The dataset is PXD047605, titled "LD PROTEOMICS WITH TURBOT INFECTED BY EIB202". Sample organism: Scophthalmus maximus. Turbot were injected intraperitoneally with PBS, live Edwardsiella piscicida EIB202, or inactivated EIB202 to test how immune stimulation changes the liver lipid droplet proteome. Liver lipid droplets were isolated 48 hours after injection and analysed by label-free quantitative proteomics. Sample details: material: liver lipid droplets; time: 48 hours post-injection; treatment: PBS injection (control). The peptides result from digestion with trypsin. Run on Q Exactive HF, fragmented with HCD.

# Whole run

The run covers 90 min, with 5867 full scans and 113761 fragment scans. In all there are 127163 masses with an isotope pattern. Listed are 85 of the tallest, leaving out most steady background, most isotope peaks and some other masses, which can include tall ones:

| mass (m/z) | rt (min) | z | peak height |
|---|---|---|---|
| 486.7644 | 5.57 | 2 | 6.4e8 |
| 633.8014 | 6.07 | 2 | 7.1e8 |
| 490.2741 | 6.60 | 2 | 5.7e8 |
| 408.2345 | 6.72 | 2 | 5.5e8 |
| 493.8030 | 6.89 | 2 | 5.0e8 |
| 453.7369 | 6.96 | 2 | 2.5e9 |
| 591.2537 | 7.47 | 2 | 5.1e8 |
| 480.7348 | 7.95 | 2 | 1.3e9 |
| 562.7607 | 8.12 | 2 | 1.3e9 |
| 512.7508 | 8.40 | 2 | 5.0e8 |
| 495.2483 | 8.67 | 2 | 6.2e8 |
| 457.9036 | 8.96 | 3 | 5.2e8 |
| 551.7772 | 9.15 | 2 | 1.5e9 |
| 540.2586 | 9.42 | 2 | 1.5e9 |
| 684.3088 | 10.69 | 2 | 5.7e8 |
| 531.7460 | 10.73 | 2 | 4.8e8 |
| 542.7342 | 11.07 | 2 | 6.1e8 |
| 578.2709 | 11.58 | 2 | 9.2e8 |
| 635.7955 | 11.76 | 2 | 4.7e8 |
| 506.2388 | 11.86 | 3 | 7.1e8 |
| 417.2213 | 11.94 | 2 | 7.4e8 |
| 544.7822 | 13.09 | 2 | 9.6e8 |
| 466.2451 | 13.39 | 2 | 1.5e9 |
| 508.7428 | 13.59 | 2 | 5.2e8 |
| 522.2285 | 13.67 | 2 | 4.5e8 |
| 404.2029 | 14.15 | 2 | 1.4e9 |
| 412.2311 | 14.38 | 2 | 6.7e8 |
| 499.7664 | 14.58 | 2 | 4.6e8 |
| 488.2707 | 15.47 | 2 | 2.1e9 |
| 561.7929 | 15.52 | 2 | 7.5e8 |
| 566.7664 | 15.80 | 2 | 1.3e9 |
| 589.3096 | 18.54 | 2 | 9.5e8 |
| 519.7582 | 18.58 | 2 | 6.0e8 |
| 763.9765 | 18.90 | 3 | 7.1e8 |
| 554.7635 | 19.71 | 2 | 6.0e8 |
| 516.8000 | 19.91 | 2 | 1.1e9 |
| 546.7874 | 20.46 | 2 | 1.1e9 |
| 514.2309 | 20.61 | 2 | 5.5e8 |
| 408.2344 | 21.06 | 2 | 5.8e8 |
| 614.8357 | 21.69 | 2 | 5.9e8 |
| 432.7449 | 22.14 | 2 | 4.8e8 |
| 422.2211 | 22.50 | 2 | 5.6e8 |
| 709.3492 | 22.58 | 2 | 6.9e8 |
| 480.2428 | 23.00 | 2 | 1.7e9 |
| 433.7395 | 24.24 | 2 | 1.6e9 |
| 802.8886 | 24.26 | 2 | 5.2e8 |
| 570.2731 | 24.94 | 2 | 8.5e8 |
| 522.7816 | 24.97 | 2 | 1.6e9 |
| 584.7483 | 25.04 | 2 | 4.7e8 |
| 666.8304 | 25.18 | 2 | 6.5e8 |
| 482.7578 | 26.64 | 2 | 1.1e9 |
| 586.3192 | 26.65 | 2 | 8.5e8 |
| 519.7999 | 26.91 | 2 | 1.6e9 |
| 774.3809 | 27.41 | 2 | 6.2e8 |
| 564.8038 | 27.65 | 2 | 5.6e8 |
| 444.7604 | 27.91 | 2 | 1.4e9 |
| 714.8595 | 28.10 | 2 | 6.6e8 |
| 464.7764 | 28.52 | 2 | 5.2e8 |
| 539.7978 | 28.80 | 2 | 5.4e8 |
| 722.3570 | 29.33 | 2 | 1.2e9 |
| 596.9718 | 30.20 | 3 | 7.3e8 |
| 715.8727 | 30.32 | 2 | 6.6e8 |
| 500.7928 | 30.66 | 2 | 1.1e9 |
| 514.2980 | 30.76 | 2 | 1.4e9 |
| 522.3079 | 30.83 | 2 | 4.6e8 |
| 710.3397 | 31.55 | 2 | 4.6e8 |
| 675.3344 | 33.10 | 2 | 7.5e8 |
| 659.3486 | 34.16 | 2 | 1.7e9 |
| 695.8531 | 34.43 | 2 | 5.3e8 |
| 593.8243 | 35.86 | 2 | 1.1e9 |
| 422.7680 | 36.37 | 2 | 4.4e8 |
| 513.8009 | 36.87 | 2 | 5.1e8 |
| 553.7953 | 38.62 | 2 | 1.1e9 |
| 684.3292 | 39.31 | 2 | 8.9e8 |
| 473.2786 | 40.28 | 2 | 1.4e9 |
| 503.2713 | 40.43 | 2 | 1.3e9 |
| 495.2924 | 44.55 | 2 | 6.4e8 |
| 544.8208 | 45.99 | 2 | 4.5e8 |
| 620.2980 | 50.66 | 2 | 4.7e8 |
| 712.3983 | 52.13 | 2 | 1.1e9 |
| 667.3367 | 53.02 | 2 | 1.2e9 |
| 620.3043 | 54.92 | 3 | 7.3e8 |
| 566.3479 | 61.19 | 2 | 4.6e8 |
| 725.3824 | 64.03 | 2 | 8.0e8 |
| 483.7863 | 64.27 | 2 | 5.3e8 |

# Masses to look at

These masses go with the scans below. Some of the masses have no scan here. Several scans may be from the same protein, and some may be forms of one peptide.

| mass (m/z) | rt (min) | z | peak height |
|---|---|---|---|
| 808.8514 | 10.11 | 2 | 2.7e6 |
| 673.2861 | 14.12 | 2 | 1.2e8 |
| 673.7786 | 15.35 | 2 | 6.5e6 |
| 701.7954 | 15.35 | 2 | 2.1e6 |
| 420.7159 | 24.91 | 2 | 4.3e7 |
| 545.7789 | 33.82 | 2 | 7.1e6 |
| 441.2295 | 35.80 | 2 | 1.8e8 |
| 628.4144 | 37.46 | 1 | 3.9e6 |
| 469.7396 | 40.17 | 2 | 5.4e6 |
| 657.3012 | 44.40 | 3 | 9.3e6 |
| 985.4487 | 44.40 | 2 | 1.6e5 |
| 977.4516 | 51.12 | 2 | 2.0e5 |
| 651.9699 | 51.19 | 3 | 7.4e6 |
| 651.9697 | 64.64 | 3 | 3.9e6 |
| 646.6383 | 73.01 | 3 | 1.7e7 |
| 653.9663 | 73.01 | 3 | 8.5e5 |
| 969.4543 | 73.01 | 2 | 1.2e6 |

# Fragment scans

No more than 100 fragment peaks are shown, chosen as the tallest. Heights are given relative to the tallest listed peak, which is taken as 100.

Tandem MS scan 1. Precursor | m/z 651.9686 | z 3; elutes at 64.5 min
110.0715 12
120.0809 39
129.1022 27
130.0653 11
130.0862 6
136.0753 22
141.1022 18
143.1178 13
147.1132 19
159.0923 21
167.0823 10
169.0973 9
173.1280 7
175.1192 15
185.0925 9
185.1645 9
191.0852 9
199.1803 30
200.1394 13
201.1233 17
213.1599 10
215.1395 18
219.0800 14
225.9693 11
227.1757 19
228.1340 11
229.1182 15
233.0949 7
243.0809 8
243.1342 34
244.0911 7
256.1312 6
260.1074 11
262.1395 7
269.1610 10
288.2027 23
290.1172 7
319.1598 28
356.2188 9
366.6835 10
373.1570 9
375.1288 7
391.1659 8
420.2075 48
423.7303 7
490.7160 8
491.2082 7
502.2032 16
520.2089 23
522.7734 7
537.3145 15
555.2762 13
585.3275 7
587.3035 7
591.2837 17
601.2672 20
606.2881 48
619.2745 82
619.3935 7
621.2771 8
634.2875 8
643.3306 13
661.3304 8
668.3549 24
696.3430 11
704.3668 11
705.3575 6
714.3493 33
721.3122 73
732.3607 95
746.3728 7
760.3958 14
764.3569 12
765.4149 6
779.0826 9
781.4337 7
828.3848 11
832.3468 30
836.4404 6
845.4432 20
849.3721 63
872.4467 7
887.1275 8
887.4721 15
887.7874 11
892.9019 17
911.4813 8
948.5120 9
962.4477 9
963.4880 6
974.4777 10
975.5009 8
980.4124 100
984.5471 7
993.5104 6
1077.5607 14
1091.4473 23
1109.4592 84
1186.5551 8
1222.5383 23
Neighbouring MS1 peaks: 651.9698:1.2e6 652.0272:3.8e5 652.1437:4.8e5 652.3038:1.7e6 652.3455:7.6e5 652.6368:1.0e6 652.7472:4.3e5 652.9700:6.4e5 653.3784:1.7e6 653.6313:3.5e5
Possible identities:
1. M[Oxidation]AATEVLIEMQDWTGDK, probability 0.99
Protein: Fibrinogen beta chain (F2P81_018044, A0A6A4S8Q9)
Peak assignments:
m/z 147.1132: y1
m/z 262.1395: y2
m/z 319.1598: y3
m/z 420.2075: y4
m/z 606.2881: y5
m/z 721.3122: y6
m/z 849.3721: y7
m/z 980.4124: y8
m/z 490.7160: y8++
m/z 1109.4592: y9
m/z 1222.5383: y10
m/z 219.0800: b2
m/z 290.1172: b3
m/z 391.1659: b4
m/z 520.2089: b5
m/z 619.2745: b6
m/z 732.3607: b7
m/z 845.4432: b8
m/z 974.4777: b9
m/z 129.1022: y1-H2O
m/z 130.0862: y1-NH3
m/z 832.3468: y7-NH3
m/z 1091.4473: y9-H2O
m/z 373.1570: b4-H2O
m/z 502.2032: b5-H2O
m/z 555.2762: b6-CH4SO
m/z 601.2672: b6-H2O
m/z 714.3493: b7-H2O
m/z 191.0852: a2
m/z 591.2837: a6
m/z 704.3668: a7
m/z 185.1645: int. VL-CO
m/z 199.1803: int. LI-CO
m/z 201.1233: int. EV-CO
m/z 213.1599: int. VL
m/z 215.1395: int. IE-CO
m/z 227.1757: int. LI
m/z 229.1182: int. EV
m/z 243.1342: int. IE
m/z 244.0911: int. QD
m/z 260.1074: int. MQ
m/z 356.2188: int. LIE
m/z 159.0923: immonium W

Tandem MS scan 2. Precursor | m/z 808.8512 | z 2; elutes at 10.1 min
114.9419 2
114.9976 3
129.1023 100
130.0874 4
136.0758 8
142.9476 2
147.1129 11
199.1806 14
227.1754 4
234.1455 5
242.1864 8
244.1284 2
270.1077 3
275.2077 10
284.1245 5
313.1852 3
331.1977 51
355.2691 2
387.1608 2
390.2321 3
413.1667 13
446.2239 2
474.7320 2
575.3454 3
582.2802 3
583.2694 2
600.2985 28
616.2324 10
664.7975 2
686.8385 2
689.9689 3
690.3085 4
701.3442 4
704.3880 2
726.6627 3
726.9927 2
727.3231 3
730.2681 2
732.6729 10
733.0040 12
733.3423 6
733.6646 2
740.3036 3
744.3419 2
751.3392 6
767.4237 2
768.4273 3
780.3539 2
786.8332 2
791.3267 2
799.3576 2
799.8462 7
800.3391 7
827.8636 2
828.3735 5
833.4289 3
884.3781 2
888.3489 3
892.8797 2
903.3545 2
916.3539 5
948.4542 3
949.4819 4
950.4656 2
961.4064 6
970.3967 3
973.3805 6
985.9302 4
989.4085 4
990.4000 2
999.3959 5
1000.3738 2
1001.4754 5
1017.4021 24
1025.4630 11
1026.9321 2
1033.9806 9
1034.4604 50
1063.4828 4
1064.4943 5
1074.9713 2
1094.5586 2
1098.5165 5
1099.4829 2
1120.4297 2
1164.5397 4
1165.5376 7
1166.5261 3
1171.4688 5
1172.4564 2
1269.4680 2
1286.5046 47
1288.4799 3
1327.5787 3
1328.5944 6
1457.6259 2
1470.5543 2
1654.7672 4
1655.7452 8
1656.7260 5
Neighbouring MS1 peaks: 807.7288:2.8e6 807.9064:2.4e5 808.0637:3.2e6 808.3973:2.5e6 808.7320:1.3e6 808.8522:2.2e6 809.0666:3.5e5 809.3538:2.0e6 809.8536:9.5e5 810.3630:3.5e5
Possible identities:
1. DRDNDNWTPGDPSK, probability 0.99
Protein: Fibrinogen beta chain (F2P81_018044, A0A6A4S8Q9)
Peak assignments:
m/z 147.1129: y1
m/z 234.1455: y2
m/z 331.1977: y3
m/z 446.2239: y4
m/z 600.2985: y6
m/z 701.3442: y7
m/z 1001.4754: y9
m/z 751.3392: y13++
m/z 387.1608: b3
m/z 616.2324: b5
m/z 730.2681: b6
m/z 916.3539: b7
m/z 1017.4021: b8
m/z 1171.4688: b10
m/z 1286.5046: b11
m/z 129.1023: y1-H2O
m/z 130.0874: y1-NH3
m/z 313.1852: y3-H2O
m/z 583.2694: y6-NH3
m/z 999.3959: b8-H2O
m/z 1000.3738: b8-NH3
m/z 1269.4680: b11-NH3
m/z 989.4085: a8
m/z 799.8462: parent-H2O++
m/z 800.3391: parent-NH3++
m/z 270.1077: int. PGD

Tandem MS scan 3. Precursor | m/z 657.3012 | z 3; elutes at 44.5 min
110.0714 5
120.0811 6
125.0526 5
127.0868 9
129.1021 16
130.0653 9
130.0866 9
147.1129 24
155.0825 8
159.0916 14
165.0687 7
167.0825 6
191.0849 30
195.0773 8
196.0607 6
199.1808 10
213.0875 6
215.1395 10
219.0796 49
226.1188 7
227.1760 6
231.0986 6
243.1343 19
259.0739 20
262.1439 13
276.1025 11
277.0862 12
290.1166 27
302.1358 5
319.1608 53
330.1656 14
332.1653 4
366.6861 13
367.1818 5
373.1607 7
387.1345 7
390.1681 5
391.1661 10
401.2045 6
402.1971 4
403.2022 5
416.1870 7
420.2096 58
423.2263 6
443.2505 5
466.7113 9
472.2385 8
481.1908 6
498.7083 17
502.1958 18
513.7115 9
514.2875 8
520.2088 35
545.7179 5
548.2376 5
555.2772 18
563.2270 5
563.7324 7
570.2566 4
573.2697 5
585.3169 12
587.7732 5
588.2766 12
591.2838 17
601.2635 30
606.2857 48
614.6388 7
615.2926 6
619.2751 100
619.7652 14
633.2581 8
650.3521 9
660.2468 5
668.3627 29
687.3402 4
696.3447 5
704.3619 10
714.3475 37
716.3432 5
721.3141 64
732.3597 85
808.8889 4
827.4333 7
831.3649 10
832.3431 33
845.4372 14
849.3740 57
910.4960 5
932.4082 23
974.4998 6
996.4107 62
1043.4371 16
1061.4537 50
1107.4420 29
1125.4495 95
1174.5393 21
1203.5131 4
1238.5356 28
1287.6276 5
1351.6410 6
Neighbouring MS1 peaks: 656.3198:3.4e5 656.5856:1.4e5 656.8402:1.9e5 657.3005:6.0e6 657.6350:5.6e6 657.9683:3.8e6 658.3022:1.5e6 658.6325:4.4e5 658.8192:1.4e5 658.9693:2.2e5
Relative to scan 1, the neutral mass is about 16.00 Da heavier. Shared peaks include that scan's b7, b8, y1, y3, y4, y5, y6 and y7. Moved by the same mass, divided by the ion's charge: that scan's y8 to 996.4107, y8++ to 498.7083, y9 to 1125.4495, y10 to 1238.5356.
Possible identities:
1. M[Oxidation]AATEVLIEM[Oxidation]QDWTGDK, probability 0.99
Protein: Fibrinogen beta chain (F2P81_018044, A0A6A4S8Q9)
Peak assignments:
m/z 147.1129: y1
m/z 319.1608: y3
m/z 420.2096: y4
m/z 606.2857: y5
m/z 721.3141: y6
m/z 849.3740: y7
m/z 996.4107: y8
m/z 498.7083: y8++
m/z 1125.4495: y9
m/z 563.2270: y9++
m/z 1238.5356: y10
m/z 619.7652: y10++
m/z 219.0796: b2
m/z 290.1166: b3
m/z 391.1661: b4
m/z 520.2088: b5
m/z 619.2751: b6
m/z 732.3597: b7
m/z 845.4372: b8
m/z 129.1021: y1-H2O
m/z 130.0866: y1-NH3
m/z 302.1358: y3-NH3
m/z 402.1971: y4-H2O
m/z 588.2766: y5-H2O
m/z 831.3649: y7-H2O
m/z 832.3431: y7-NH3
m/z 416.1870: y7-H2O++
m/z 932.4082: y8-CH4SO
m/z 466.7113: y8-CH4SO++
m/z 1061.4537: y9-CH4SO
m/z 1107.4420: y9-H2O
m/z 1174.5393: y10-CH4SO
m/z 587.7732: y10-CH4SO++
m/z 1287.6276: y11-CH4SO
m/z 155.0825: b2-CH4SO
m/z 226.1188: b3-CH4SO
m/z 502.1958: b5-H2O
m/z 555.2772: b6-CH4SO
m/z 601.2635: b6-H2O
m/z 668.3627: b7-CH4SO
m/z 714.3475: b7-H2O
m/z 827.4333: b8-H2O
m/z 191.0849: a2
m/z 591.2838: a6
m/z 704.3619: a7
m/z 199.1808: int. LI-CO
m/z 213.0875: int. TE-H2O
m/z 215.1395: int. IE-CO
m/z 227.1760: int. LI
m/z 231.0986: int. TE
m/z 243.1343: int. IE
m/z 259.0739: int. EM[Oxidation]-H2O
m/z 276.1025: int. M[Oxidation]Q
m/z 277.0862: int. EM[Oxidation]
m/z 330.1656: int. TEV
m/z 390.1681: int. IEM[Oxidation]
m/z 401.2045: int. ATEV
m/z 443.2505: int. TEVL
m/z 159.0916: immonium W

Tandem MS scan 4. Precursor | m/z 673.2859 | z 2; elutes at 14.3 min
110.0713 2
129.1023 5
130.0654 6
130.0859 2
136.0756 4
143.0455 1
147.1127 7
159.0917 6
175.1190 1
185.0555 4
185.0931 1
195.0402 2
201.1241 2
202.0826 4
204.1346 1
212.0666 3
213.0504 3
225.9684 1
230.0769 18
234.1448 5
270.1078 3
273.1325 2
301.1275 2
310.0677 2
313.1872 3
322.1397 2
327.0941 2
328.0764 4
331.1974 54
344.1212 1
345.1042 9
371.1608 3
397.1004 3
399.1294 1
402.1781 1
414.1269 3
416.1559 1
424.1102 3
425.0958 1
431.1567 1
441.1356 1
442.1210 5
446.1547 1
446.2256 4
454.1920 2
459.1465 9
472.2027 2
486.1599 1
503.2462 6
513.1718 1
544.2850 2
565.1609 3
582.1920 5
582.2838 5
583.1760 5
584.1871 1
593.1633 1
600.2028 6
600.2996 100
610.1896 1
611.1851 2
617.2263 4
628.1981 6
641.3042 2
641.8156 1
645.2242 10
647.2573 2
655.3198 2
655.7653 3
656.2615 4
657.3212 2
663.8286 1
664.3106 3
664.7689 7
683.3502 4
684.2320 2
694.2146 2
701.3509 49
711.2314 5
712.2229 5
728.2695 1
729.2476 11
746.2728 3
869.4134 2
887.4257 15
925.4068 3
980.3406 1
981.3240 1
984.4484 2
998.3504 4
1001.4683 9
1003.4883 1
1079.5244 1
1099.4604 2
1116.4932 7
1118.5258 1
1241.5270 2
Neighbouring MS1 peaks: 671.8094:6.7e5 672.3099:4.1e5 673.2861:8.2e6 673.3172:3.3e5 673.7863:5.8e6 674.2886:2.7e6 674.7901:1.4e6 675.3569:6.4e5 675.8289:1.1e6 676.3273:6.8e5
Relative to scan 2, the neutral mass is about 271.13 Da lighter. Shared peaks include scan 2's y1, y2, y3, y4, y6, y7 and y9. Moved by the same mass: scan 2's b5 to 345.1042 (b3 here), b6 to 459.1465 (b4 here), b7 to 645.2242 (b5 here), b8 to 746.2728 (b6 here).
Possible identities:
1. DNDNWTPGDPSK, probability 0.99
Protein: Fibrinogen beta chain (F2P81_018044, A0A6A4S8Q9)
Peak assignments:
m/z 147.1127: y1
m/z 234.1448: y2
m/z 331.1974: y3
m/z 446.2256: y4
m/z 503.2462: y5
m/z 600.2996: y6
m/z 701.3509: y7
m/z 887.4257: y8
m/z 1001.4683: y9
m/z 1116.4932: y10
m/z 230.0769: b2
m/z 345.1042: b3
m/z 459.1465: b4
m/z 645.2242: b5
m/z 746.2728: b6
m/z 129.1023: y1-H2O
m/z 130.0859: y1-NH3
m/z 313.1872: y3-H2O
m/z 582.2838: y6-H2O
m/z 869.4134: y8-H2O
m/z 984.4484: y9-NH3
m/z 1099.4604: y10-NH3
m/z 212.0666: b2-H2O
m/z 213.0504: b2-NH3
m/z 327.0941: b3-H2O
m/z 328.0764: b3-NH3
m/z 441.1356: b4-H2O
m/z 442.1210: b4-NH3
m/z 628.1981: b5-NH3
m/z 728.2695: b6-H2O
m/z 729.2476: b6-NH3
m/z 998.3504: b9-NH3
m/z 202.0826: a2
m/z 664.7689: parent-NH3++
m/z 185.0931: int. PS
m/z 270.1078: int. PGD
m/z 273.1325: int. NW-CO
m/z 301.1275: int. NW
m/z 344.1212: int. NDN
m/z 402.1781: int. NWT
m/z 416.1559: int. DNW
m/z 454.1920: int. PGDPS
m/z 159.0917: immonium W

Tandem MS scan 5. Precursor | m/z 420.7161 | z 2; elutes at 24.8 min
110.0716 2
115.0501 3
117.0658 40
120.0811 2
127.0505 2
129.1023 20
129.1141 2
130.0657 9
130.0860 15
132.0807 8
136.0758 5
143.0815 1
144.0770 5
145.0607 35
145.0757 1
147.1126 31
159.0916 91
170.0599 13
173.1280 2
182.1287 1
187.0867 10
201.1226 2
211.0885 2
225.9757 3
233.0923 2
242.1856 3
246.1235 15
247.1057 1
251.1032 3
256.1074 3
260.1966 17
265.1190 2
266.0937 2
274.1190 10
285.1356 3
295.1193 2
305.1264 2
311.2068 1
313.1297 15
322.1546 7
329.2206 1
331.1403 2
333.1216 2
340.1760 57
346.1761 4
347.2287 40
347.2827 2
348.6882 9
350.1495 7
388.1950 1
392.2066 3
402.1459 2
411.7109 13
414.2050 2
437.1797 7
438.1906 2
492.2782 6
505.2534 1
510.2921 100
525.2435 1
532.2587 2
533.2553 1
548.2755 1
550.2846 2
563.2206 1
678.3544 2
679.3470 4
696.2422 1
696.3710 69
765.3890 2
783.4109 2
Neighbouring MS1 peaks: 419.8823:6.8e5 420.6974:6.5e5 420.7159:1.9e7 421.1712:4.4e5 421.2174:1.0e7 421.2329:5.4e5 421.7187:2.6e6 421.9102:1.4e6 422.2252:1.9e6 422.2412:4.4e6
Possible identities:
1. GSWYSLK, probability 0.99
Protein: Fibrinogen beta chain (F2P81_018044, A0A6A4S8Q9)
Peak assignments:
m/z 147.1126: y1
m/z 260.1966: y2
m/z 347.2287: y3
m/z 510.2921: y4
m/z 696.3710: y5
m/z 348.6882: y5++
m/z 783.4109: y6
m/z 392.2066: y6++
m/z 145.0607: b2
m/z 331.1403: b3
m/z 129.1023: y1-H2O
m/z 130.0860: y1-NH3
m/z 242.1856: y2-H2O
m/z 329.2206: y3-H2O
m/z 492.2782: y4-H2O
m/z 678.3544: y5-H2O
m/z 679.3470: y5-NH3
m/z 340.1760: y5-NH3++
m/z 765.3890: y6-H2O
m/z 127.0505: b2-H2O
m/z 313.1297: b3-H2O
m/z 563.2206: b5-H2O
m/z 117.0658: a2
m/z 411.7109: parent-H2O++
m/z 173.1280: int. SL-CO
m/z 201.1226: int. SL
m/z 233.0923: int. YS-H2O
m/z 246.1235: int. SW-CO
m/z 251.1032: int. YS
m/z 256.1074: int. SW-H2O
m/z 274.1190: int. SW
m/z 322.1546: int. WY-CO
m/z 350.1495: int. WY
m/z 437.1797: int. SWY
m/z 136.0758: immonium Y
m/z 159.0916: immonium W

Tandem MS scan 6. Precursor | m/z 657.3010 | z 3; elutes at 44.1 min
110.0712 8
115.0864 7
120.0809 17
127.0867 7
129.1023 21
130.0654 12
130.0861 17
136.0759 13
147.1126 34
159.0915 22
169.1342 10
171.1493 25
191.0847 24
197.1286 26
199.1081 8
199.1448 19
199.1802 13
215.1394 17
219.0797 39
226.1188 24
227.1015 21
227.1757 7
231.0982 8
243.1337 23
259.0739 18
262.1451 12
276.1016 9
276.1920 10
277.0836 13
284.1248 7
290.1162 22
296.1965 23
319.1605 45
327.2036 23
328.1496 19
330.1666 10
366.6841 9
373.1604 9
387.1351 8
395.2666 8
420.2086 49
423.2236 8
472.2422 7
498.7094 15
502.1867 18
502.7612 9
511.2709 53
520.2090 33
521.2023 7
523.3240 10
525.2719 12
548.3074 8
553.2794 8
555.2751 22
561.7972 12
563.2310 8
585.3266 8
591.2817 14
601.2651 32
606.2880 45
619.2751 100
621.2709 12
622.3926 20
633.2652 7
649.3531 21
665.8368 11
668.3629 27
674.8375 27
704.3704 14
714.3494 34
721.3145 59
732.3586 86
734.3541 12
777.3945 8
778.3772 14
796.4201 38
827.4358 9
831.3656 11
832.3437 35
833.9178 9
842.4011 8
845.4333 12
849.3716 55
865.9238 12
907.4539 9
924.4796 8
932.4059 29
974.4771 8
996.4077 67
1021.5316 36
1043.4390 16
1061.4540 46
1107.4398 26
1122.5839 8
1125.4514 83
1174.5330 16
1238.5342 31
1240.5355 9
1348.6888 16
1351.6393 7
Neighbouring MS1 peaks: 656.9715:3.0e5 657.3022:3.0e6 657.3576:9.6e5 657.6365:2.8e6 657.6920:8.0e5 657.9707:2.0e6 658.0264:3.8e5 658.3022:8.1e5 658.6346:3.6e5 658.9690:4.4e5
Same precursor as scan 3 and at about the same time. Recurring here: that scan's y5, y6, y7, y8, y8++, y9, y9++ and y10.
Possible identities:
1. M[Oxidation]AATEVLIEM[Oxidation]QDWTGDK, probability 0.99
Protein: Fibrinogen beta chain (F2P81_018044, A0A6A4S8Q9)
Peak assignments:
m/z 147.1126: y1
m/z 319.1605: y3
m/z 420.2086: y4
m/z 606.2880: y5
m/z 721.3145: y6
m/z 849.3716: y7
m/z 996.4077: y8
m/z 498.7094: y8++
m/z 1125.4514: y9
m/z 563.2310: y9++
m/z 1238.5342: y10
m/z 219.0797: b2
m/z 290.1162: b3
m/z 520.2090: b5
m/z 619.2751: b6
m/z 732.3586: b7
m/z 974.4771: b9
m/z 129.1023: y1-H2O
m/z 130.0861: y1-NH3
m/z 831.3656: y7-H2O
m/z 832.3437: y7-NH3
m/z 932.4059: y8-CH4SO
m/z 1061.4540: y9-CH4SO
m/z 1107.4398: y9-H2O
m/z 1174.5330: y10-CH4SO
m/z 226.1188: b3-CH4SO
m/z 555.2751: b6-CH4SO
m/z 601.2651: b6-H2O
m/z 668.3629: b7-CH4SO
m/z 714.3494: b7-H2O
m/z 827.4358: b8-H2O
m/z 191.0847: a2
m/z 591.2817: a6
m/z 199.1802: int. LI-CO
m/z 215.1394: int. IE-CO
m/z 227.1757: int. LI
m/z 231.0982: int. TE
m/z 243.1337: int. IE
m/z 259.0739: int. EM[Oxidation]-H2O
m/z 276.1016: int. M[Oxidation]Q
m/z 277.0836: int. EM[Oxidation]
m/z 330.1666: int. TEV
m/z 159.0915: immonium W
Likely co-fragmented peptide: VVQPVVPETPQFTSTNVK, 3+, precursor 657.36. Ions: b2 199.1448, b3 327.2036, b5 523.3240, y5 548.3074, b6 622.3926, y6 649.3531, y7 796.4201, y8 924.4796, y9 1021.5316, y10 1122.5839

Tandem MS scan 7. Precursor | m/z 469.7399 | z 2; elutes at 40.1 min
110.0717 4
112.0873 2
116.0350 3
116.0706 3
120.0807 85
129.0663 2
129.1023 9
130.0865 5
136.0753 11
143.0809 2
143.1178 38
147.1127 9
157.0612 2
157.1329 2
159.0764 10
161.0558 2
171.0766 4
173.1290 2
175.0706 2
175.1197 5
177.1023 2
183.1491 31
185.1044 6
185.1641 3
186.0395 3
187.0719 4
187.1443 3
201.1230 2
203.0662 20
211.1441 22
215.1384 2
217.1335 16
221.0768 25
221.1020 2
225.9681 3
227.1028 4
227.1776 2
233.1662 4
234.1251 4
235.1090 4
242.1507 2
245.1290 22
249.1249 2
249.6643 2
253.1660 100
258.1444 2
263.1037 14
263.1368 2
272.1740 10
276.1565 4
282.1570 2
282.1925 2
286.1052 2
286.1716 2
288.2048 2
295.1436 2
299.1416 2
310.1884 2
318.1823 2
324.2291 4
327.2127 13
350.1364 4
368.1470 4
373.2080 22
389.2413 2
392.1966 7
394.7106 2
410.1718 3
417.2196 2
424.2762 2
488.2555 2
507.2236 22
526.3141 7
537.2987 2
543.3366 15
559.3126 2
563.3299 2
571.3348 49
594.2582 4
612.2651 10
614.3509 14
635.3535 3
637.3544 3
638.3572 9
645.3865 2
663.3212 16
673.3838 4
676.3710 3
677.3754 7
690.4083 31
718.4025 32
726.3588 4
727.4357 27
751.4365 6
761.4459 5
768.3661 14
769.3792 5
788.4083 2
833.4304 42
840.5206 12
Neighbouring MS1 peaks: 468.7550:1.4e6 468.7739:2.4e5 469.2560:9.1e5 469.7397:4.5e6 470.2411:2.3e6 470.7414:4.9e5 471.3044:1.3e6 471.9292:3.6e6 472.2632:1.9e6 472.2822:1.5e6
Possible identities:
1. [Carbamidomethyl]-IRPFFDS, probability 0.85
Protein: Fibrinogen beta chain (F2P81_018044, A0A6A4S8Q9)
Peak assignments:
m/z 221.0768: y2
m/z 368.1470: y3
m/z 612.2651: y5
m/z 768.3661: y6
m/z 327.2127: b2
m/z 571.3348: b4
m/z 286.1716: b4++
m/z 718.4025: b5
m/z 833.4304: b6
m/z 417.2196: b6++
m/z 203.0662: y2-H2O
m/z 350.1364: y3-H2O
m/z 594.2582: y5-H2O
m/z 310.1884: b2-NH3
m/z 143.1178: a1
m/z 543.3366: a4
m/z 690.4083: a5
m/z 392.1966: int. PFF
m/z 410.1718: int. FFD
m/z 507.2236: int. PFFD
m/z 112.0873: immonium R-NH3
m/z 120.0807: immonium F

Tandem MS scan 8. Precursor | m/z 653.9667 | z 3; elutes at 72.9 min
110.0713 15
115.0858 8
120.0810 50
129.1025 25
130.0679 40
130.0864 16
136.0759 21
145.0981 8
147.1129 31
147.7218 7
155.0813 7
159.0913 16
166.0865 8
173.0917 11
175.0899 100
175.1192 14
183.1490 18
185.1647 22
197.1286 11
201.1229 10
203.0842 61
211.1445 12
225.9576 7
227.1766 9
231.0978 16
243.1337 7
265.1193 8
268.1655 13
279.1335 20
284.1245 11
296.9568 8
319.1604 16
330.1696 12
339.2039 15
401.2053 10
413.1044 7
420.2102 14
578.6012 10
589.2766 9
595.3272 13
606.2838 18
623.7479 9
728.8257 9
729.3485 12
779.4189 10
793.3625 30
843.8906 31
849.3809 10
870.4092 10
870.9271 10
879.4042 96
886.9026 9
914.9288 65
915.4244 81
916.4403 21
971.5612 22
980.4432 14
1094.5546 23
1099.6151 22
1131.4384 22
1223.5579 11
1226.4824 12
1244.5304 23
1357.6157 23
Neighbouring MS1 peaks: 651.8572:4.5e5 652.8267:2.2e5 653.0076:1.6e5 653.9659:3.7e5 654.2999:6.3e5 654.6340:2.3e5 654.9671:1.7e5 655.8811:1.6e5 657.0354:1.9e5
Compared with scan 1, this peptide measures about 5.99 Da heavier. The peaks in common include that scan's y1, y3, y4, y5 and y7.
Possible identities:
1. MAATEVLIEMQDWTGDK with a sodium ion in place of a proton (+21.982 Da) (unlocalised), probability 0.90
Protein: Fibrinogen beta chain (F2P81_018044, A0A6A4S8Q9)
Peak assignments:
m/z 147.1129: y1
m/z 319.1604: y3
m/z 420.2102: y4
m/z 606.2838: y5
m/z 849.3809: y7
m/z 1131.4384: y9
m/z 1244.5304: y10
m/z 1357.6157: y11
m/z 793.3625: y13++
m/z 843.8906: y14++
m/z 879.4042: y15++
m/z 914.9288: y16++
m/z 203.0842: b2
m/z 129.1025: y1-H2O
m/z 130.0864: y1-NH3
m/z 870.4092: y15-H2O++
m/z 175.0899: a2
m/z 980.4432: parent++
m/z 145.0981: int. AT-CO
m/z 155.0813: int. AT-H2O
m/z 173.0917: int. AT
m/z 227.1766: int. LI
m/z 231.0978: int. TE
m/z 401.2053: int. ATEV
m/z 159.0913: immonium W
m/z 915.4244: y16++ 13C

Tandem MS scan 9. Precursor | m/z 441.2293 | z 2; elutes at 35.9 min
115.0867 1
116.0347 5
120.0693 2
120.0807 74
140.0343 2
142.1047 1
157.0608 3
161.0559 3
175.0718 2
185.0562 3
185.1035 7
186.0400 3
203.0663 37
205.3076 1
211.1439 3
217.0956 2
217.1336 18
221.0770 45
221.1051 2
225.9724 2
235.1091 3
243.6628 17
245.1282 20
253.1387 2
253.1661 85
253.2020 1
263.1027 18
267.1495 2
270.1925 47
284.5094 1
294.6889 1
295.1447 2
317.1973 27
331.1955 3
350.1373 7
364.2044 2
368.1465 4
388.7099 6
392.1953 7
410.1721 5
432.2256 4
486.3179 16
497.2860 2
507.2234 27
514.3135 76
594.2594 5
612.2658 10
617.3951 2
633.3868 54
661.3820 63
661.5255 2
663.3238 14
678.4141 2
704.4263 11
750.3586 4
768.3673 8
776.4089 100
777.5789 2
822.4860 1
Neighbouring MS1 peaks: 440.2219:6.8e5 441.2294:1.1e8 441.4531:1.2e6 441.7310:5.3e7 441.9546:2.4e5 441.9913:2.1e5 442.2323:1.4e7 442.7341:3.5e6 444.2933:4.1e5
Against scan 7, the neutral mass is about 57.02 Da lighter. Shared peaks include scan 7's y2, y3, y5 and y6. Shifted by that mass, divided by the ion's charge: that scan's b2 to 270.1925, b4 to 514.3135, b5 to 661.3820, b6 to 776.4089, b6++ to 388.7099.
Possible identities:
1. IRPFFDS, probability 0.98
Protein: Fibrinogen beta chain (F2P81_018044, A0A6A4S8Q9)
Peak assignments:
m/z 221.0770: y2
m/z 368.1465: y3
m/z 612.2658: y5
m/z 768.3673: y6
m/z 270.1925: b2
m/z 514.3135: b4
m/z 661.3820: b5
m/z 331.1955: b5++
m/z 776.4089: b6
m/z 388.7099: b6++
m/z 203.0663: y2-H2O
m/z 350.1373: y3-H2O
m/z 594.2594: y5-H2O
m/z 750.3586: y6-H2O
m/z 253.1661: b2-NH3
m/z 497.2860: b4-NH3
m/z 486.3179: a4
m/z 633.3868: a5
m/z 432.2256: parent-H2O++
m/z 217.1336: int. PF-CO
m/z 235.1091: int. FD-CO
m/z 245.1282: int. PF
m/z 263.1027: int. FD
m/z 267.1495: int. FF-CO
m/z 295.1447: int. FF
m/z 392.1953: int. PFF
m/z 410.1721: int. FFD
m/z 507.2234: int. PFFD
m/z 120.0807: immonium F

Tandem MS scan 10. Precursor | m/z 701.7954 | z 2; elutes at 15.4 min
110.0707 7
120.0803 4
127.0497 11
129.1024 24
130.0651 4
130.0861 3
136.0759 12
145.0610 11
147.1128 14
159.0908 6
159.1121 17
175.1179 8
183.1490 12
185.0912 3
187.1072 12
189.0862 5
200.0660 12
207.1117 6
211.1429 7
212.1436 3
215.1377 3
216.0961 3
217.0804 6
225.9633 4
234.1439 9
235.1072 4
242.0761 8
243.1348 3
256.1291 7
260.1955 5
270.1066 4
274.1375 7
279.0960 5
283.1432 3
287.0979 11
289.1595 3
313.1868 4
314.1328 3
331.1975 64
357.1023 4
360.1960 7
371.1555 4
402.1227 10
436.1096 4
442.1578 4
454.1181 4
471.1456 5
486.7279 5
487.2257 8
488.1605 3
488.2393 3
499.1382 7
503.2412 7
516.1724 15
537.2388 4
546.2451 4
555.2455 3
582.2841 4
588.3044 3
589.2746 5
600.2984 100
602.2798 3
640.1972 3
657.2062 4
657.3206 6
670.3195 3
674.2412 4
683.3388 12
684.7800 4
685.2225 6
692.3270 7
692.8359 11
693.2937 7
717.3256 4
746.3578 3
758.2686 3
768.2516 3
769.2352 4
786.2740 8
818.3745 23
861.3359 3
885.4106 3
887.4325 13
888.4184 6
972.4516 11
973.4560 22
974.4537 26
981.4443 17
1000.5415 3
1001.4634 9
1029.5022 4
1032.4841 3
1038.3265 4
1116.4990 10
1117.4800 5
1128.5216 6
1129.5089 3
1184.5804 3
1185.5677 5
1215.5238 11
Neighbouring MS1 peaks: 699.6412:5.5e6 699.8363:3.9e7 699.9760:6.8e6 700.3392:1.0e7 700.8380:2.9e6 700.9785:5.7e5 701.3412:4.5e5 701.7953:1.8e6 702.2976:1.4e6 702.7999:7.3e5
Compared with scan 4, this peptide measures about 57.02 Da heavier. Shared peaks include scan 4's y1, y2, y3, y5, y6, y8, y9 and y10. Moved by the same mass: that scan's b2 to 287.0979, b3 to 402.1227, b4 to 516.1724.
Possible identities:
1. [Carbamidomethyl]-DNDNWTPGDPSK, probability 0.70
Protein: Fibrinogen beta chain (F2P81_018044, A0A6A4S8Q9), if the peptide is right
Peak assignments:
m/z 147.1128: y1
m/z 234.1439: y2
m/z 331.1975: y3
m/z 503.2412: y5
m/z 600.2984: y6
m/z 887.4325: y8
m/z 1001.4634: y9
m/z 1116.4990: y10
m/z 287.0979: b2
m/z 402.1227: b3
m/z 516.1724: b4
m/z 129.1024: y1-H2O
m/z 130.0861: y1-NH3
m/z 313.1868: y3-H2O
m/z 582.2841: y6-H2O
m/z 683.3388: y7-H2O
m/z 499.1382: b4-NH3
m/z 685.2225: b5-NH3
m/z 786.2740: b6-NH3
m/z 145.0610: a1
m/z 693.2937: parent-NH3++
m/z 256.1291: int. TPG
m/z 270.1066: int. PGD
m/z 371.1555: int. TPGD
m/z 159.0908: immonium W

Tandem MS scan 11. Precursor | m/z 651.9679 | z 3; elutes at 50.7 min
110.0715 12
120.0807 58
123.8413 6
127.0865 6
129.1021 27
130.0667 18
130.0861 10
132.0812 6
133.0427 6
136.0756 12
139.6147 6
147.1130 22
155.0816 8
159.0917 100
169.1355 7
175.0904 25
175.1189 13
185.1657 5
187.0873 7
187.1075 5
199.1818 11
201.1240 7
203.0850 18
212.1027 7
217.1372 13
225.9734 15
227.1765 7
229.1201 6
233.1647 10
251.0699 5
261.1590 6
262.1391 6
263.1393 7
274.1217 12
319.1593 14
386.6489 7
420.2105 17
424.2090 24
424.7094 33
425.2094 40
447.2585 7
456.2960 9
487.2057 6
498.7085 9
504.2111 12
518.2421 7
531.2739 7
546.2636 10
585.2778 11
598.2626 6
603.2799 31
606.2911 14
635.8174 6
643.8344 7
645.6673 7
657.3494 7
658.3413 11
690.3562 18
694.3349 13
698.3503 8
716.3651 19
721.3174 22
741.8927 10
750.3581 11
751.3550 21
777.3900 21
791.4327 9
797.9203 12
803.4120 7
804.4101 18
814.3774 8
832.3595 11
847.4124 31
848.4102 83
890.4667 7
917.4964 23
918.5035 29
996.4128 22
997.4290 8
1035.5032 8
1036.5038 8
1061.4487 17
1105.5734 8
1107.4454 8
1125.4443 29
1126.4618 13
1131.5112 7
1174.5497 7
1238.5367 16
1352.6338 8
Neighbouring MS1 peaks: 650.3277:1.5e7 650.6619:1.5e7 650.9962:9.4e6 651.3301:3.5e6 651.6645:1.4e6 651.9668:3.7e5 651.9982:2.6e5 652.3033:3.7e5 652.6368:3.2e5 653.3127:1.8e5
Same precursor as scan 1, but 14 min earlier. A modification may sit on another residue here, which would move the fragments between the two sites. Shared peaks include that scan's y1, y2, y3, y4, y5 and y6.
Possible identities:
1. MAATEVLIEM[Oxidation]QDWTGDK, probability 0.99
Protein: Fibrinogen beta chain (F2P81_018044, A0A6A4S8Q9)
Peak assignments:
m/z 147.1130: y1
m/z 262.1391: y2
m/z 319.1593: y3
m/z 420.2105: y4
m/z 606.2911: y5
m/z 721.3174: y6
m/z 996.4128: y8
m/z 498.7085: y8++
m/z 1125.4443: y9
m/z 1238.5367: y10
m/z 203.0850: b2
m/z 274.1217: b3
m/z 504.2111: b5
m/z 603.2799: b6
m/z 716.3651: b7
m/z 129.1021: y1-H2O
m/z 130.0861: y1-NH3
m/z 832.3595: y7-NH3
m/z 1061.4487: y9-CH4SO
m/z 1107.4454: y9-H2O
m/z 585.2778: b6-H2O
m/z 698.3503: b7-H2O
m/z 175.0904: a2
m/z 159.0917: immonium W

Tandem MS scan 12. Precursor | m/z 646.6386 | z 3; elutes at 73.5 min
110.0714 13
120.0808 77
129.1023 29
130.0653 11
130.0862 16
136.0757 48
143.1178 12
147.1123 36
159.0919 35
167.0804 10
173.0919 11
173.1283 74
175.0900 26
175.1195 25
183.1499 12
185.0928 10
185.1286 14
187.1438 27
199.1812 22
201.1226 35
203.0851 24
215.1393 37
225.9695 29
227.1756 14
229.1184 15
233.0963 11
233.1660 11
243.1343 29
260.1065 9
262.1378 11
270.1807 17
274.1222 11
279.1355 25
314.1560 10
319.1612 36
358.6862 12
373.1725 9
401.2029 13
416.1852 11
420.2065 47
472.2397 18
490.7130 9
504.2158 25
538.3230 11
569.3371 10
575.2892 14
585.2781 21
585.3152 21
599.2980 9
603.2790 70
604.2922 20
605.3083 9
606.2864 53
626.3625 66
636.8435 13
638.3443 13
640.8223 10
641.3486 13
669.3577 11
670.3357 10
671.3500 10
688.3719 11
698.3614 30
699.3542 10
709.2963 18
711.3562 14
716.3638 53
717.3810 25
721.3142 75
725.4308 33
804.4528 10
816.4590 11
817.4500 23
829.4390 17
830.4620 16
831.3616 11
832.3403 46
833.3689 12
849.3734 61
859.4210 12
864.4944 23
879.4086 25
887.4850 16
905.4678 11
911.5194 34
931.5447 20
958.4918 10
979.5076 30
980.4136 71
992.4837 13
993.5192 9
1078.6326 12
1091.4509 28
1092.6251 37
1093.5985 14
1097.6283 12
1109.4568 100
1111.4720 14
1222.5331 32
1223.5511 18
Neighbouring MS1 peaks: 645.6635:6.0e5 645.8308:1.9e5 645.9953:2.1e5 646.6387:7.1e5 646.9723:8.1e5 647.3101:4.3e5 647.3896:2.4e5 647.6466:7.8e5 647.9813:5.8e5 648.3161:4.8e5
Compared with scan 11, the neutral mass is about 15.99 Da lighter. The peaks in common include that scan's b6, b7, y1, y2, y3, y4, y5 and y6. Shifted by that mass, divided by the ion's charge: that scan's y8 to 980.4136, y8++ to 490.7130, y9 to 1109.4568, y10 to 1222.5331.
Possible identities:
1. MAATEVLIEMQDWTGDK, probability 0.99
Protein: Fibrinogen beta chain (F2P81_018044, A0A6A4S8Q9)
Peak assignments:
m/z 147.1123: y1
m/z 262.1378: y2
m/z 319.1612: y3
m/z 420.2065: y4
m/z 606.2864: y5
m/z 721.3142: y6
m/z 849.3734: y7
m/z 980.4136: y8
m/z 490.7130: y8++
m/z 1109.4568: y9
m/z 1222.5331: y10
m/z 203.0851: b2
m/z 274.1222: b3
m/z 504.2158: b5
m/z 603.2790: b6
m/z 716.3638: b7
m/z 829.4390: b8
m/z 958.4918: b9
m/z 129.1023: y1-H2O
m/z 130.0862: y1-NH3
m/z 831.3616: y7-H2O
m/z 832.3403: y7-NH3
m/z 416.1852: y7-H2O++
m/z 1091.4509: y9-H2O
m/z 698.3614: b7-H2O
m/z 175.0900: a2
m/z 575.2892: a6
m/z 688.3719: a7
m/z 173.0919: int. AT
m/z 199.1812: int. LI-CO
m/z 201.1226: int. EV-CO
m/z 215.1393: int. IE-CO
m/z 227.1756: int. LI
m/z 229.1184: int. EV
m/z 243.1343: int. IE
m/z 260.1065: int. MQ
m/z 373.1725: int. AATE
m/z 401.2029: int. ATEV
m/z 159.0919: immonium W

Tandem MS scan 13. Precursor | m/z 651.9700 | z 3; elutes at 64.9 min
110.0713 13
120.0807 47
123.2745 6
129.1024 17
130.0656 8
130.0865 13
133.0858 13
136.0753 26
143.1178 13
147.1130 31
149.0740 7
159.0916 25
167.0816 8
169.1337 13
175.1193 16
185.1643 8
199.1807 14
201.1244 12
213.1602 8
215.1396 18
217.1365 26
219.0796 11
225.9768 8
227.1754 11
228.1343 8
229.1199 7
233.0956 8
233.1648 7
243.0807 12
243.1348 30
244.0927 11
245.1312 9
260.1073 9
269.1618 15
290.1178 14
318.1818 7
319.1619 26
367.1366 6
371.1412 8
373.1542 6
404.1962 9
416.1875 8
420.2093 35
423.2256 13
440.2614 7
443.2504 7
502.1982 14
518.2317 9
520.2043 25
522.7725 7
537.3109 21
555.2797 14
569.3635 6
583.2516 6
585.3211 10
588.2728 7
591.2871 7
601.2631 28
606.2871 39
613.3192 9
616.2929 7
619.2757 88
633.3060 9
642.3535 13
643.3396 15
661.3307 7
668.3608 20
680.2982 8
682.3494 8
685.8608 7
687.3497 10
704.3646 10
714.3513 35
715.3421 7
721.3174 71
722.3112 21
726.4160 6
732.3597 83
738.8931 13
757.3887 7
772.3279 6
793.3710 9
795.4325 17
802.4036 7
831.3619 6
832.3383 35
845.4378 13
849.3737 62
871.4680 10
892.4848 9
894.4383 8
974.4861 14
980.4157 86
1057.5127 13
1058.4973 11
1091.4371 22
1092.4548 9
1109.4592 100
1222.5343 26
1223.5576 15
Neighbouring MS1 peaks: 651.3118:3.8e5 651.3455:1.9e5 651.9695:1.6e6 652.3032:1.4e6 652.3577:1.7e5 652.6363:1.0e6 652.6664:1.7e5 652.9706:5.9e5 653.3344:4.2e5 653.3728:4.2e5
Same precursor as scan 1 and at about the same time. Shared peaks include that scan's y3, y4, y5, y6, y7, y8, y9 and y10.
Possible identities:
1. M[Oxidation]AATEVLIEMQDWTGDK, probability 0.99
Protein: Fibrinogen beta chain (F2P81_018044, A0A6A4S8Q9)
Peak assignments:
m/z 147.1130: y1
m/z 319.1619: y3
m/z 420.2093: y4
m/z 606.2871: y5
m/z 721.3174: y6
m/z 849.3737: y7
m/z 980.4157: y8
m/z 1109.4592: y9
m/z 1222.5343: y10
m/z 219.0796: b2
m/z 290.1178: b3
m/z 520.2043: b5
m/z 619.2757: b6
m/z 732.3597: b7
m/z 845.4378: b8
m/z 974.4861: b9
m/z 129.1024: y1-H2O
m/z 130.0865: y1-NH3
m/z 588.2728: y5-H2O
m/z 831.3619: y7-H2O
m/z 832.3383: y7-NH3
m/z 416.1875: y7-H2O++
m/z 1091.4371: y9-H2O
m/z 373.1542: b4-H2O
m/z 502.1982: b5-H2O
m/z 555.2797: b6-CH4SO
m/z 601.2631: b6-H2O
m/z 668.3608: b7-CH4SO
m/z 714.3513: b7-H2O
m/z 704.3646: a7
m/z 185.1643: int. VL-CO
m/z 199.1807: int. LI-CO
m/z 201.1244: int. EV-CO
m/z 213.1602: int. VL
m/z 215.1396: int. IE-CO
m/z 227.1754: int. LI
m/z 229.1199: int. EV
m/z 243.1348: int. IE
m/z 244.0927: int. QD
m/z 260.1073: int. MQ
m/z 443.2504: int. TEVL
m/z 159.0916: immonium W

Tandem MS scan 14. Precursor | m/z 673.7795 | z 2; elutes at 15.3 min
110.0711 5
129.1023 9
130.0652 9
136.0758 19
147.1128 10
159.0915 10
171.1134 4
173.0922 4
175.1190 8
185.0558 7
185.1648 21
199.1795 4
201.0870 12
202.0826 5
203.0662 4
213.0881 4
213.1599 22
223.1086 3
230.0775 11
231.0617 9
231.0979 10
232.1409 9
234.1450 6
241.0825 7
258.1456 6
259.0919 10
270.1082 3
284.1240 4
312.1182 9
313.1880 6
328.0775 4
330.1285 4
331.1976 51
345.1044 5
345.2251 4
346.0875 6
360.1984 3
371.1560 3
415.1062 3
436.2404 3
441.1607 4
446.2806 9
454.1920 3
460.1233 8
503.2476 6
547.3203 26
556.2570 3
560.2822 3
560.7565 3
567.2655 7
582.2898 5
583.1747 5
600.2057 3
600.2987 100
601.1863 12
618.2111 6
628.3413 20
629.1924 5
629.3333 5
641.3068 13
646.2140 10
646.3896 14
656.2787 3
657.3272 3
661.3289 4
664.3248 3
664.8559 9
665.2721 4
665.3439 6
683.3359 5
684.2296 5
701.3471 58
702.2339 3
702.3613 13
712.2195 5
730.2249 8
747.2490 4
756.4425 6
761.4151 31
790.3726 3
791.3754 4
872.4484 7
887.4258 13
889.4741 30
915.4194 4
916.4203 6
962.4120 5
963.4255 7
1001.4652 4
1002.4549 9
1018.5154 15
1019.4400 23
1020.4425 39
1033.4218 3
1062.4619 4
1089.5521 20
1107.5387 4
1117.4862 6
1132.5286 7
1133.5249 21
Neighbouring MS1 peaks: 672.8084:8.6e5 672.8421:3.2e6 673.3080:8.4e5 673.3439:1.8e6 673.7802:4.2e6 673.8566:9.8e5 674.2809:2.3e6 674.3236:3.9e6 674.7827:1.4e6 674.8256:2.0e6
Relative to scan 4, the neutral mass is about 0.99 Da heavier. Shared peaks include that scan's b3, y1, y2, y3, y5, y6, y7 and y8. Shifted by that mass: that scan's b5 to 646.2140, y9 to 1002.4549, y10 to 1117.4862.
Possible identities:
1. DNDN[Deamidated]WTPGDPSK, probability 0.50
2. DN[Deamidated]DNWTPGDPSK, probability 0.45
Localization is not certain.
Protein: Fibrinogen beta chain (F2P81_018044, A0A6A4S8Q9)
Peak assignments under the best match:
m/z 147.1128: y1
m/z 234.1450: y2
m/z 331.1976: y3
m/z 503.2476: y5
m/z 600.2987: y6
m/z 701.3471: y7
m/z 887.4258: y8
m/z 1002.4549: y9
m/z 1117.4862: y10
m/z 230.0775: b2
m/z 345.1044: b3
m/z 646.2140: b5
m/z 129.1023: y1-H2O
m/z 313.1880: y3-H2O
m/z 582.2898: y6-H2O
m/z 683.3359: y7-H2O
m/z 328.0775: b3-NH3
m/z 730.2249: b6-NH3
m/z 202.0826: a2
m/z 665.2721: parent-NH3++
m/z 270.1082: int. PGD
m/z 371.1560: int. TPGD
m/z 454.1920: int. PGDPS
m/z 159.0915: immonium W

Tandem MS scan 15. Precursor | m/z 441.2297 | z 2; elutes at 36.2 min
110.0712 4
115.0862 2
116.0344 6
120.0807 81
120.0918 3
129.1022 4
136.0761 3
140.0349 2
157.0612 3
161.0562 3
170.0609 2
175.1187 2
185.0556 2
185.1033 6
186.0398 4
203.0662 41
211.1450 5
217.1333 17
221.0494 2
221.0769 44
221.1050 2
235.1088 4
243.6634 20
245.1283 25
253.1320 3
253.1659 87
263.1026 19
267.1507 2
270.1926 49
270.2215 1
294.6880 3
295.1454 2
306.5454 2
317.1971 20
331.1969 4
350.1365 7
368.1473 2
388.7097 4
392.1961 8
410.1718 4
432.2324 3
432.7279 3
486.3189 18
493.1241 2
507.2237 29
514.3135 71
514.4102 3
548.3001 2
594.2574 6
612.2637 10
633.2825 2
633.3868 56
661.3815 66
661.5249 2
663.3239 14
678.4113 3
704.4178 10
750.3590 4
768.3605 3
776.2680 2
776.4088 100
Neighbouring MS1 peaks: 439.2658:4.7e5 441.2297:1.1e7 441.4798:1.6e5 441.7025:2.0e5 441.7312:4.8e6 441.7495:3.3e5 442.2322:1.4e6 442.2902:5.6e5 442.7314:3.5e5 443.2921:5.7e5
Same precursor as scan 9 and at about the same time. Recurring here: that scan's b5, b5++, b6, b6++, y2, y3, y5 and y6.
Possible identities:
1. IRPFFDS, probability 0.98
Protein: Fibrinogen beta chain (F2P81_018044, A0A6A4S8Q9)
Peak assignments:
m/z 221.0769: y2
m/z 368.1473: y3
m/z 612.2637: y5
m/z 768.3605: y6
m/z 270.1926: b2
m/z 514.3135: b4
m/z 661.3815: b5
m/z 331.1969: b5++
m/z 776.4088: b6
m/z 388.7097: b6++
m/z 203.0662: y2-H2O
m/z 350.1365: y3-H2O
m/z 594.2574: y5-H2O
m/z 750.3590: y6-H2O
m/z 253.1659: b2-NH3
m/z 486.3189: a4
m/z 633.3868: a5
m/z 217.1333: int. PF-CO
m/z 235.1088: int. FD-CO
m/z 245.1283: int. PF
m/z 263.1026: int. FD
m/z 267.1507: int. FF-CO
m/z 295.1454: int. FF
m/z 392.1961: int. PFF
m/z 410.1718: int. FFD
m/z 507.2237: int. PFFD
m/z 548.3001: int. RPFF
m/z 120.0807: immonium F

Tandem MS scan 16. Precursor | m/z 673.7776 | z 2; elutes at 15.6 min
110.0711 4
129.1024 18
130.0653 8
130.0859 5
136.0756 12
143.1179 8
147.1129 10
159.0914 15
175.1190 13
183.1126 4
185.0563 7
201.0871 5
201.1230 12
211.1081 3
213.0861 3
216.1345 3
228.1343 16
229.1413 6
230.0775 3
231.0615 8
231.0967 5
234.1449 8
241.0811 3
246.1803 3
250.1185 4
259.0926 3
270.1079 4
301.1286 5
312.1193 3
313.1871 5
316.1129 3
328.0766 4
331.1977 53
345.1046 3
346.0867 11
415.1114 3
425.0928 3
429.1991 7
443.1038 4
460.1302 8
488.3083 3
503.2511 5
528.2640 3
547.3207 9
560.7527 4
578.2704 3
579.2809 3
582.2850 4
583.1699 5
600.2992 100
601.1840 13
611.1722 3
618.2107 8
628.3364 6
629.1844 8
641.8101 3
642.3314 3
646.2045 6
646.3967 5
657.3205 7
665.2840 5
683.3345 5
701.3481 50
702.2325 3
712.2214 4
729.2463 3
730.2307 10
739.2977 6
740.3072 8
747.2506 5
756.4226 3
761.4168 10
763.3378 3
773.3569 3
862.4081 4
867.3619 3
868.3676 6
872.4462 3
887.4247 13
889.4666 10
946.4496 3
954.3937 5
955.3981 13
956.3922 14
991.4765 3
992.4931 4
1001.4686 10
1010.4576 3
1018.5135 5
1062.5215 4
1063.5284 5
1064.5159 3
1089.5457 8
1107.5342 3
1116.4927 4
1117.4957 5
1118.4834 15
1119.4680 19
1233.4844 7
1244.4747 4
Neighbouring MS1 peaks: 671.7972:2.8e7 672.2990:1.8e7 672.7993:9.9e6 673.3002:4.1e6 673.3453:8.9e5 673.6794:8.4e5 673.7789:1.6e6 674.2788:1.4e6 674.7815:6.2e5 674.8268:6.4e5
Relative to scan 4, the neutral mass is about 0.98 Da heavier. Recurring here: that scan's y2, y3, y5, y6, y7, y8, y9 and y10. Shifted by that mass: scan 4's b2 to 231.0615, b3 to 346.0867, b4 to 460.1302, b5 to 646.2045, b6 to 747.2506.
Possible identities:
1. DN[Deamidated]DNWTPGDPSK, probability 0.98
Protein: Fibrinogen beta chain (F2P81_018044, A0A6A4S8Q9)
Peak assignments:
m/z 147.1129: y1
m/z 234.1449: y2
m/z 331.1977: y3
m/z 503.2511: y5
m/z 600.2992: y6
m/z 701.3481: y7
m/z 887.4247: y8
m/z 1001.4686: y9
m/z 1116.4927: y10
m/z 231.0615: b2
m/z 346.0867: b3
m/z 460.1302: b4
m/z 646.2045: b5
m/z 747.2506: b6
m/z 129.1024: y1-H2O
m/z 130.0859: y1-NH3
m/z 216.1345: y2-H2O
m/z 313.1871: y3-H2O
m/z 429.1991: y4-NH3
m/z 582.2850: y6-H2O
m/z 683.3345: y7-H2O
m/z 328.0766: b3-H2O
m/z 443.1038: b4-NH3
m/z 629.1844: b5-NH3
m/z 729.2463: b6-H2O
m/z 730.2307: b6-NH3
m/z 213.0861: int. DP
m/z 230.0775: int. DN
m/z 270.1079: int. PGD
m/z 301.1286: int. NW
m/z 345.1046: int. N[Deamidated]DN
m/z 159.0914: immonium W
m/z 1117.4957: y10 13C

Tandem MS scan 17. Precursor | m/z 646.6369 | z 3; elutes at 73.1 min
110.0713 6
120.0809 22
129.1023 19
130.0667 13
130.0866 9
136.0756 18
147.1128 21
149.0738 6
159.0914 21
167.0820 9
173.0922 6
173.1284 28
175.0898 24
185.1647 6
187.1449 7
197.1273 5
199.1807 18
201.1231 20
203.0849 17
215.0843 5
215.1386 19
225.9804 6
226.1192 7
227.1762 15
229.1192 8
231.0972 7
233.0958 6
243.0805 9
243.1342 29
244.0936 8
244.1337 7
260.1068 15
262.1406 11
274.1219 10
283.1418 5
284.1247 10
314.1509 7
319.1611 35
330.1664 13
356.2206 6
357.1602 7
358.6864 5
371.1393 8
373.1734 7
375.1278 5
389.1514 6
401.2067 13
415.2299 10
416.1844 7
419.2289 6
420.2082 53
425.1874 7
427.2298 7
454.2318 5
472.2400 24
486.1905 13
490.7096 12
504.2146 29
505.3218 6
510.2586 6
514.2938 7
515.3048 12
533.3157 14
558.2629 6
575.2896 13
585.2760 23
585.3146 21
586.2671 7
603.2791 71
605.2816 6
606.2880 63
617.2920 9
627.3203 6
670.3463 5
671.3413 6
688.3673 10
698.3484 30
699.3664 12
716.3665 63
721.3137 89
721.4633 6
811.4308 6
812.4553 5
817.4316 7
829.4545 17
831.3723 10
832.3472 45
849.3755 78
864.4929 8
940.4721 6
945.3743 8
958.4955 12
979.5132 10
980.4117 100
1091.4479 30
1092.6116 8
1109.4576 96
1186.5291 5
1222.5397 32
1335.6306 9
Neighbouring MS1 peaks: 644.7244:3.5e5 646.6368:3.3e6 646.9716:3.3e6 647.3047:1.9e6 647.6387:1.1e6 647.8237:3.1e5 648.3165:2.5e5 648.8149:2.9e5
The same precursor as scan 12 and at about the same time. The peaks in common include scan 12's y4, y5, y6, y7, y8, y8++, y9 and y10.
Possible identities:
1. MAATEVLIEMQDWTGDK, probability 0.99
Protein: Fibrinogen beta chain (F2P81_018044, A0A6A4S8Q9)
Peak assignments:
m/z 147.1128: y1
m/z 262.1406: y2
m/z 319.1611: y3
m/z 420.2082: y4
m/z 606.2880: y5
m/z 721.3137: y6
m/z 849.3755: y7
m/z 425.1874: y7++
m/z 980.4117: y8
m/z 490.7096: y8++
m/z 1109.4576: y9
m/z 1222.5397: y10
m/z 1335.6306: y11
m/z 203.0849: b2
m/z 274.1219: b3
m/z 504.2146: b5
m/z 603.2791: b6
m/z 716.3665: b7
m/z 829.4545: b8
m/z 958.4955: b9
m/z 129.1023: y1-H2O
m/z 130.0866: y1-NH3
m/z 244.1337: y2-H2O
m/z 831.3723: y7-H2O
m/z 832.3472: y7-NH3
m/z 416.1844: y7-H2O++
m/z 1091.4479: y9-H2O
m/z 357.1602: b4-H2O
m/z 585.2760: b6-H2O
m/z 698.3484: b7-H2O
m/z 811.4308: b8-H2O
m/z 940.4721: b9-H2O
m/z 175.0898: a2
m/z 575.2896: a6
m/z 688.3673: a7
m/z 173.0922: int. AT
m/z 199.1807: int. LI-CO
m/z 201.1231: int. EV-CO
m/z 215.1386: int. IE-CO
m/z 227.1762: int. LI
m/z 229.1192: int. EV
m/z 231.0972: int. TE
m/z 243.1342: int. IE
m/z 244.0936: int. QD
m/z 260.1068: int. MQ
m/z 330.1664: int. TEV
m/z 356.2206: int. LIE
m/z 371.1393: int. EMQ-H2O
m/z 373.1734: int. AATE
m/z 389.1514: int. EMQ
m/z 159.0914: immonium W

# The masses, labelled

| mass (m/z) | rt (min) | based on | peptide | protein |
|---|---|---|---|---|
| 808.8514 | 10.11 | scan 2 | DRDNDNWTPGDPSK | Fibrinogen beta chain (A0A6A4S8Q9) |
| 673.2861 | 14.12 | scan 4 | DNDNWTPGDPSK | Fibrinogen beta chain (A0A6A4S8Q9) |
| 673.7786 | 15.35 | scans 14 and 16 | DN[Deamidated]DNWTPGDPSK | Fibrinogen beta chain (A0A6A4S8Q9) |
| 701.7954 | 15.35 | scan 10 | [Carbamidomethyl]-DNDNWTPGDPSK (uncertain) | Fibrinogen beta chain (A0A6A4S8Q9), if the peptide is right |
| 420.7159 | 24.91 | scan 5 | GSWYSLK | Fibrinogen beta chain (A0A6A4S8Q9) |
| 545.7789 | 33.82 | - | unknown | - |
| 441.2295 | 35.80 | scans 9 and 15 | IRPFFDS | Fibrinogen beta chain (A0A6A4S8Q9) |
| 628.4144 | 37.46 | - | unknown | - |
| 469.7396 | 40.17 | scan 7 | [Carbamidomethyl]-IRPFFDS | Fibrinogen beta chain (A0A6A4S8Q9) |
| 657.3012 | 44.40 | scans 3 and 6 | M[Oxidation]AATEVLIEM[Oxidation]QDWTGDK | Fibrinogen beta chain (A0A6A4S8Q9) |
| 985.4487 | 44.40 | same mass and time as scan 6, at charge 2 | M[Oxidation]AATEVLIEM[Oxidation]QDWTGDK | Fibrinogen beta chain (A0A6A4S8Q9) |
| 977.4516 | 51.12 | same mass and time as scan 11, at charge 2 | MAATEVLIEM[Oxidation]QDWTGDK | Fibrinogen beta chain (A0A6A4S8Q9) |
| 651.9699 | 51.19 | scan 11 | MAATEVLIEM[Oxidation]QDWTGDK | Fibrinogen beta chain (A0A6A4S8Q9) |
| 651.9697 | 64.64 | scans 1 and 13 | M[Oxidation]AATEVLIEMQDWTGDK | Fibrinogen beta chain (A0A6A4S8Q9) |
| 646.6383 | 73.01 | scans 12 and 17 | MAATEVLIEMQDWTGDK | Fibrinogen beta chain (A0A6A4S8Q9) |
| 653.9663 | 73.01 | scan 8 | MAATEVLIEMQDWTGDK, carrying a sodium ion in place of a proton (+21.982 Da) at an undetermined site | Fibrinogen beta chain (A0A6A4S8Q9) |
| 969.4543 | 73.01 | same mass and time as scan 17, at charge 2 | MAATEVLIEMQDWTGDK | Fibrinogen beta chain (A0A6A4S8Q9) |

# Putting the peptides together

- Scans 1, 2, 3, 4, 5, 6, 7, 8, 9, 11, 12, 13, 14, 15, 16 and 17: 5 peptides of Fibrinogen beta chain (F2P81_018044, A0A6A4S8Q9). These scans cover residues 358-374, 432-445, 495-501 and 507-513 of its 513 residues. Scan 10 may belong here too.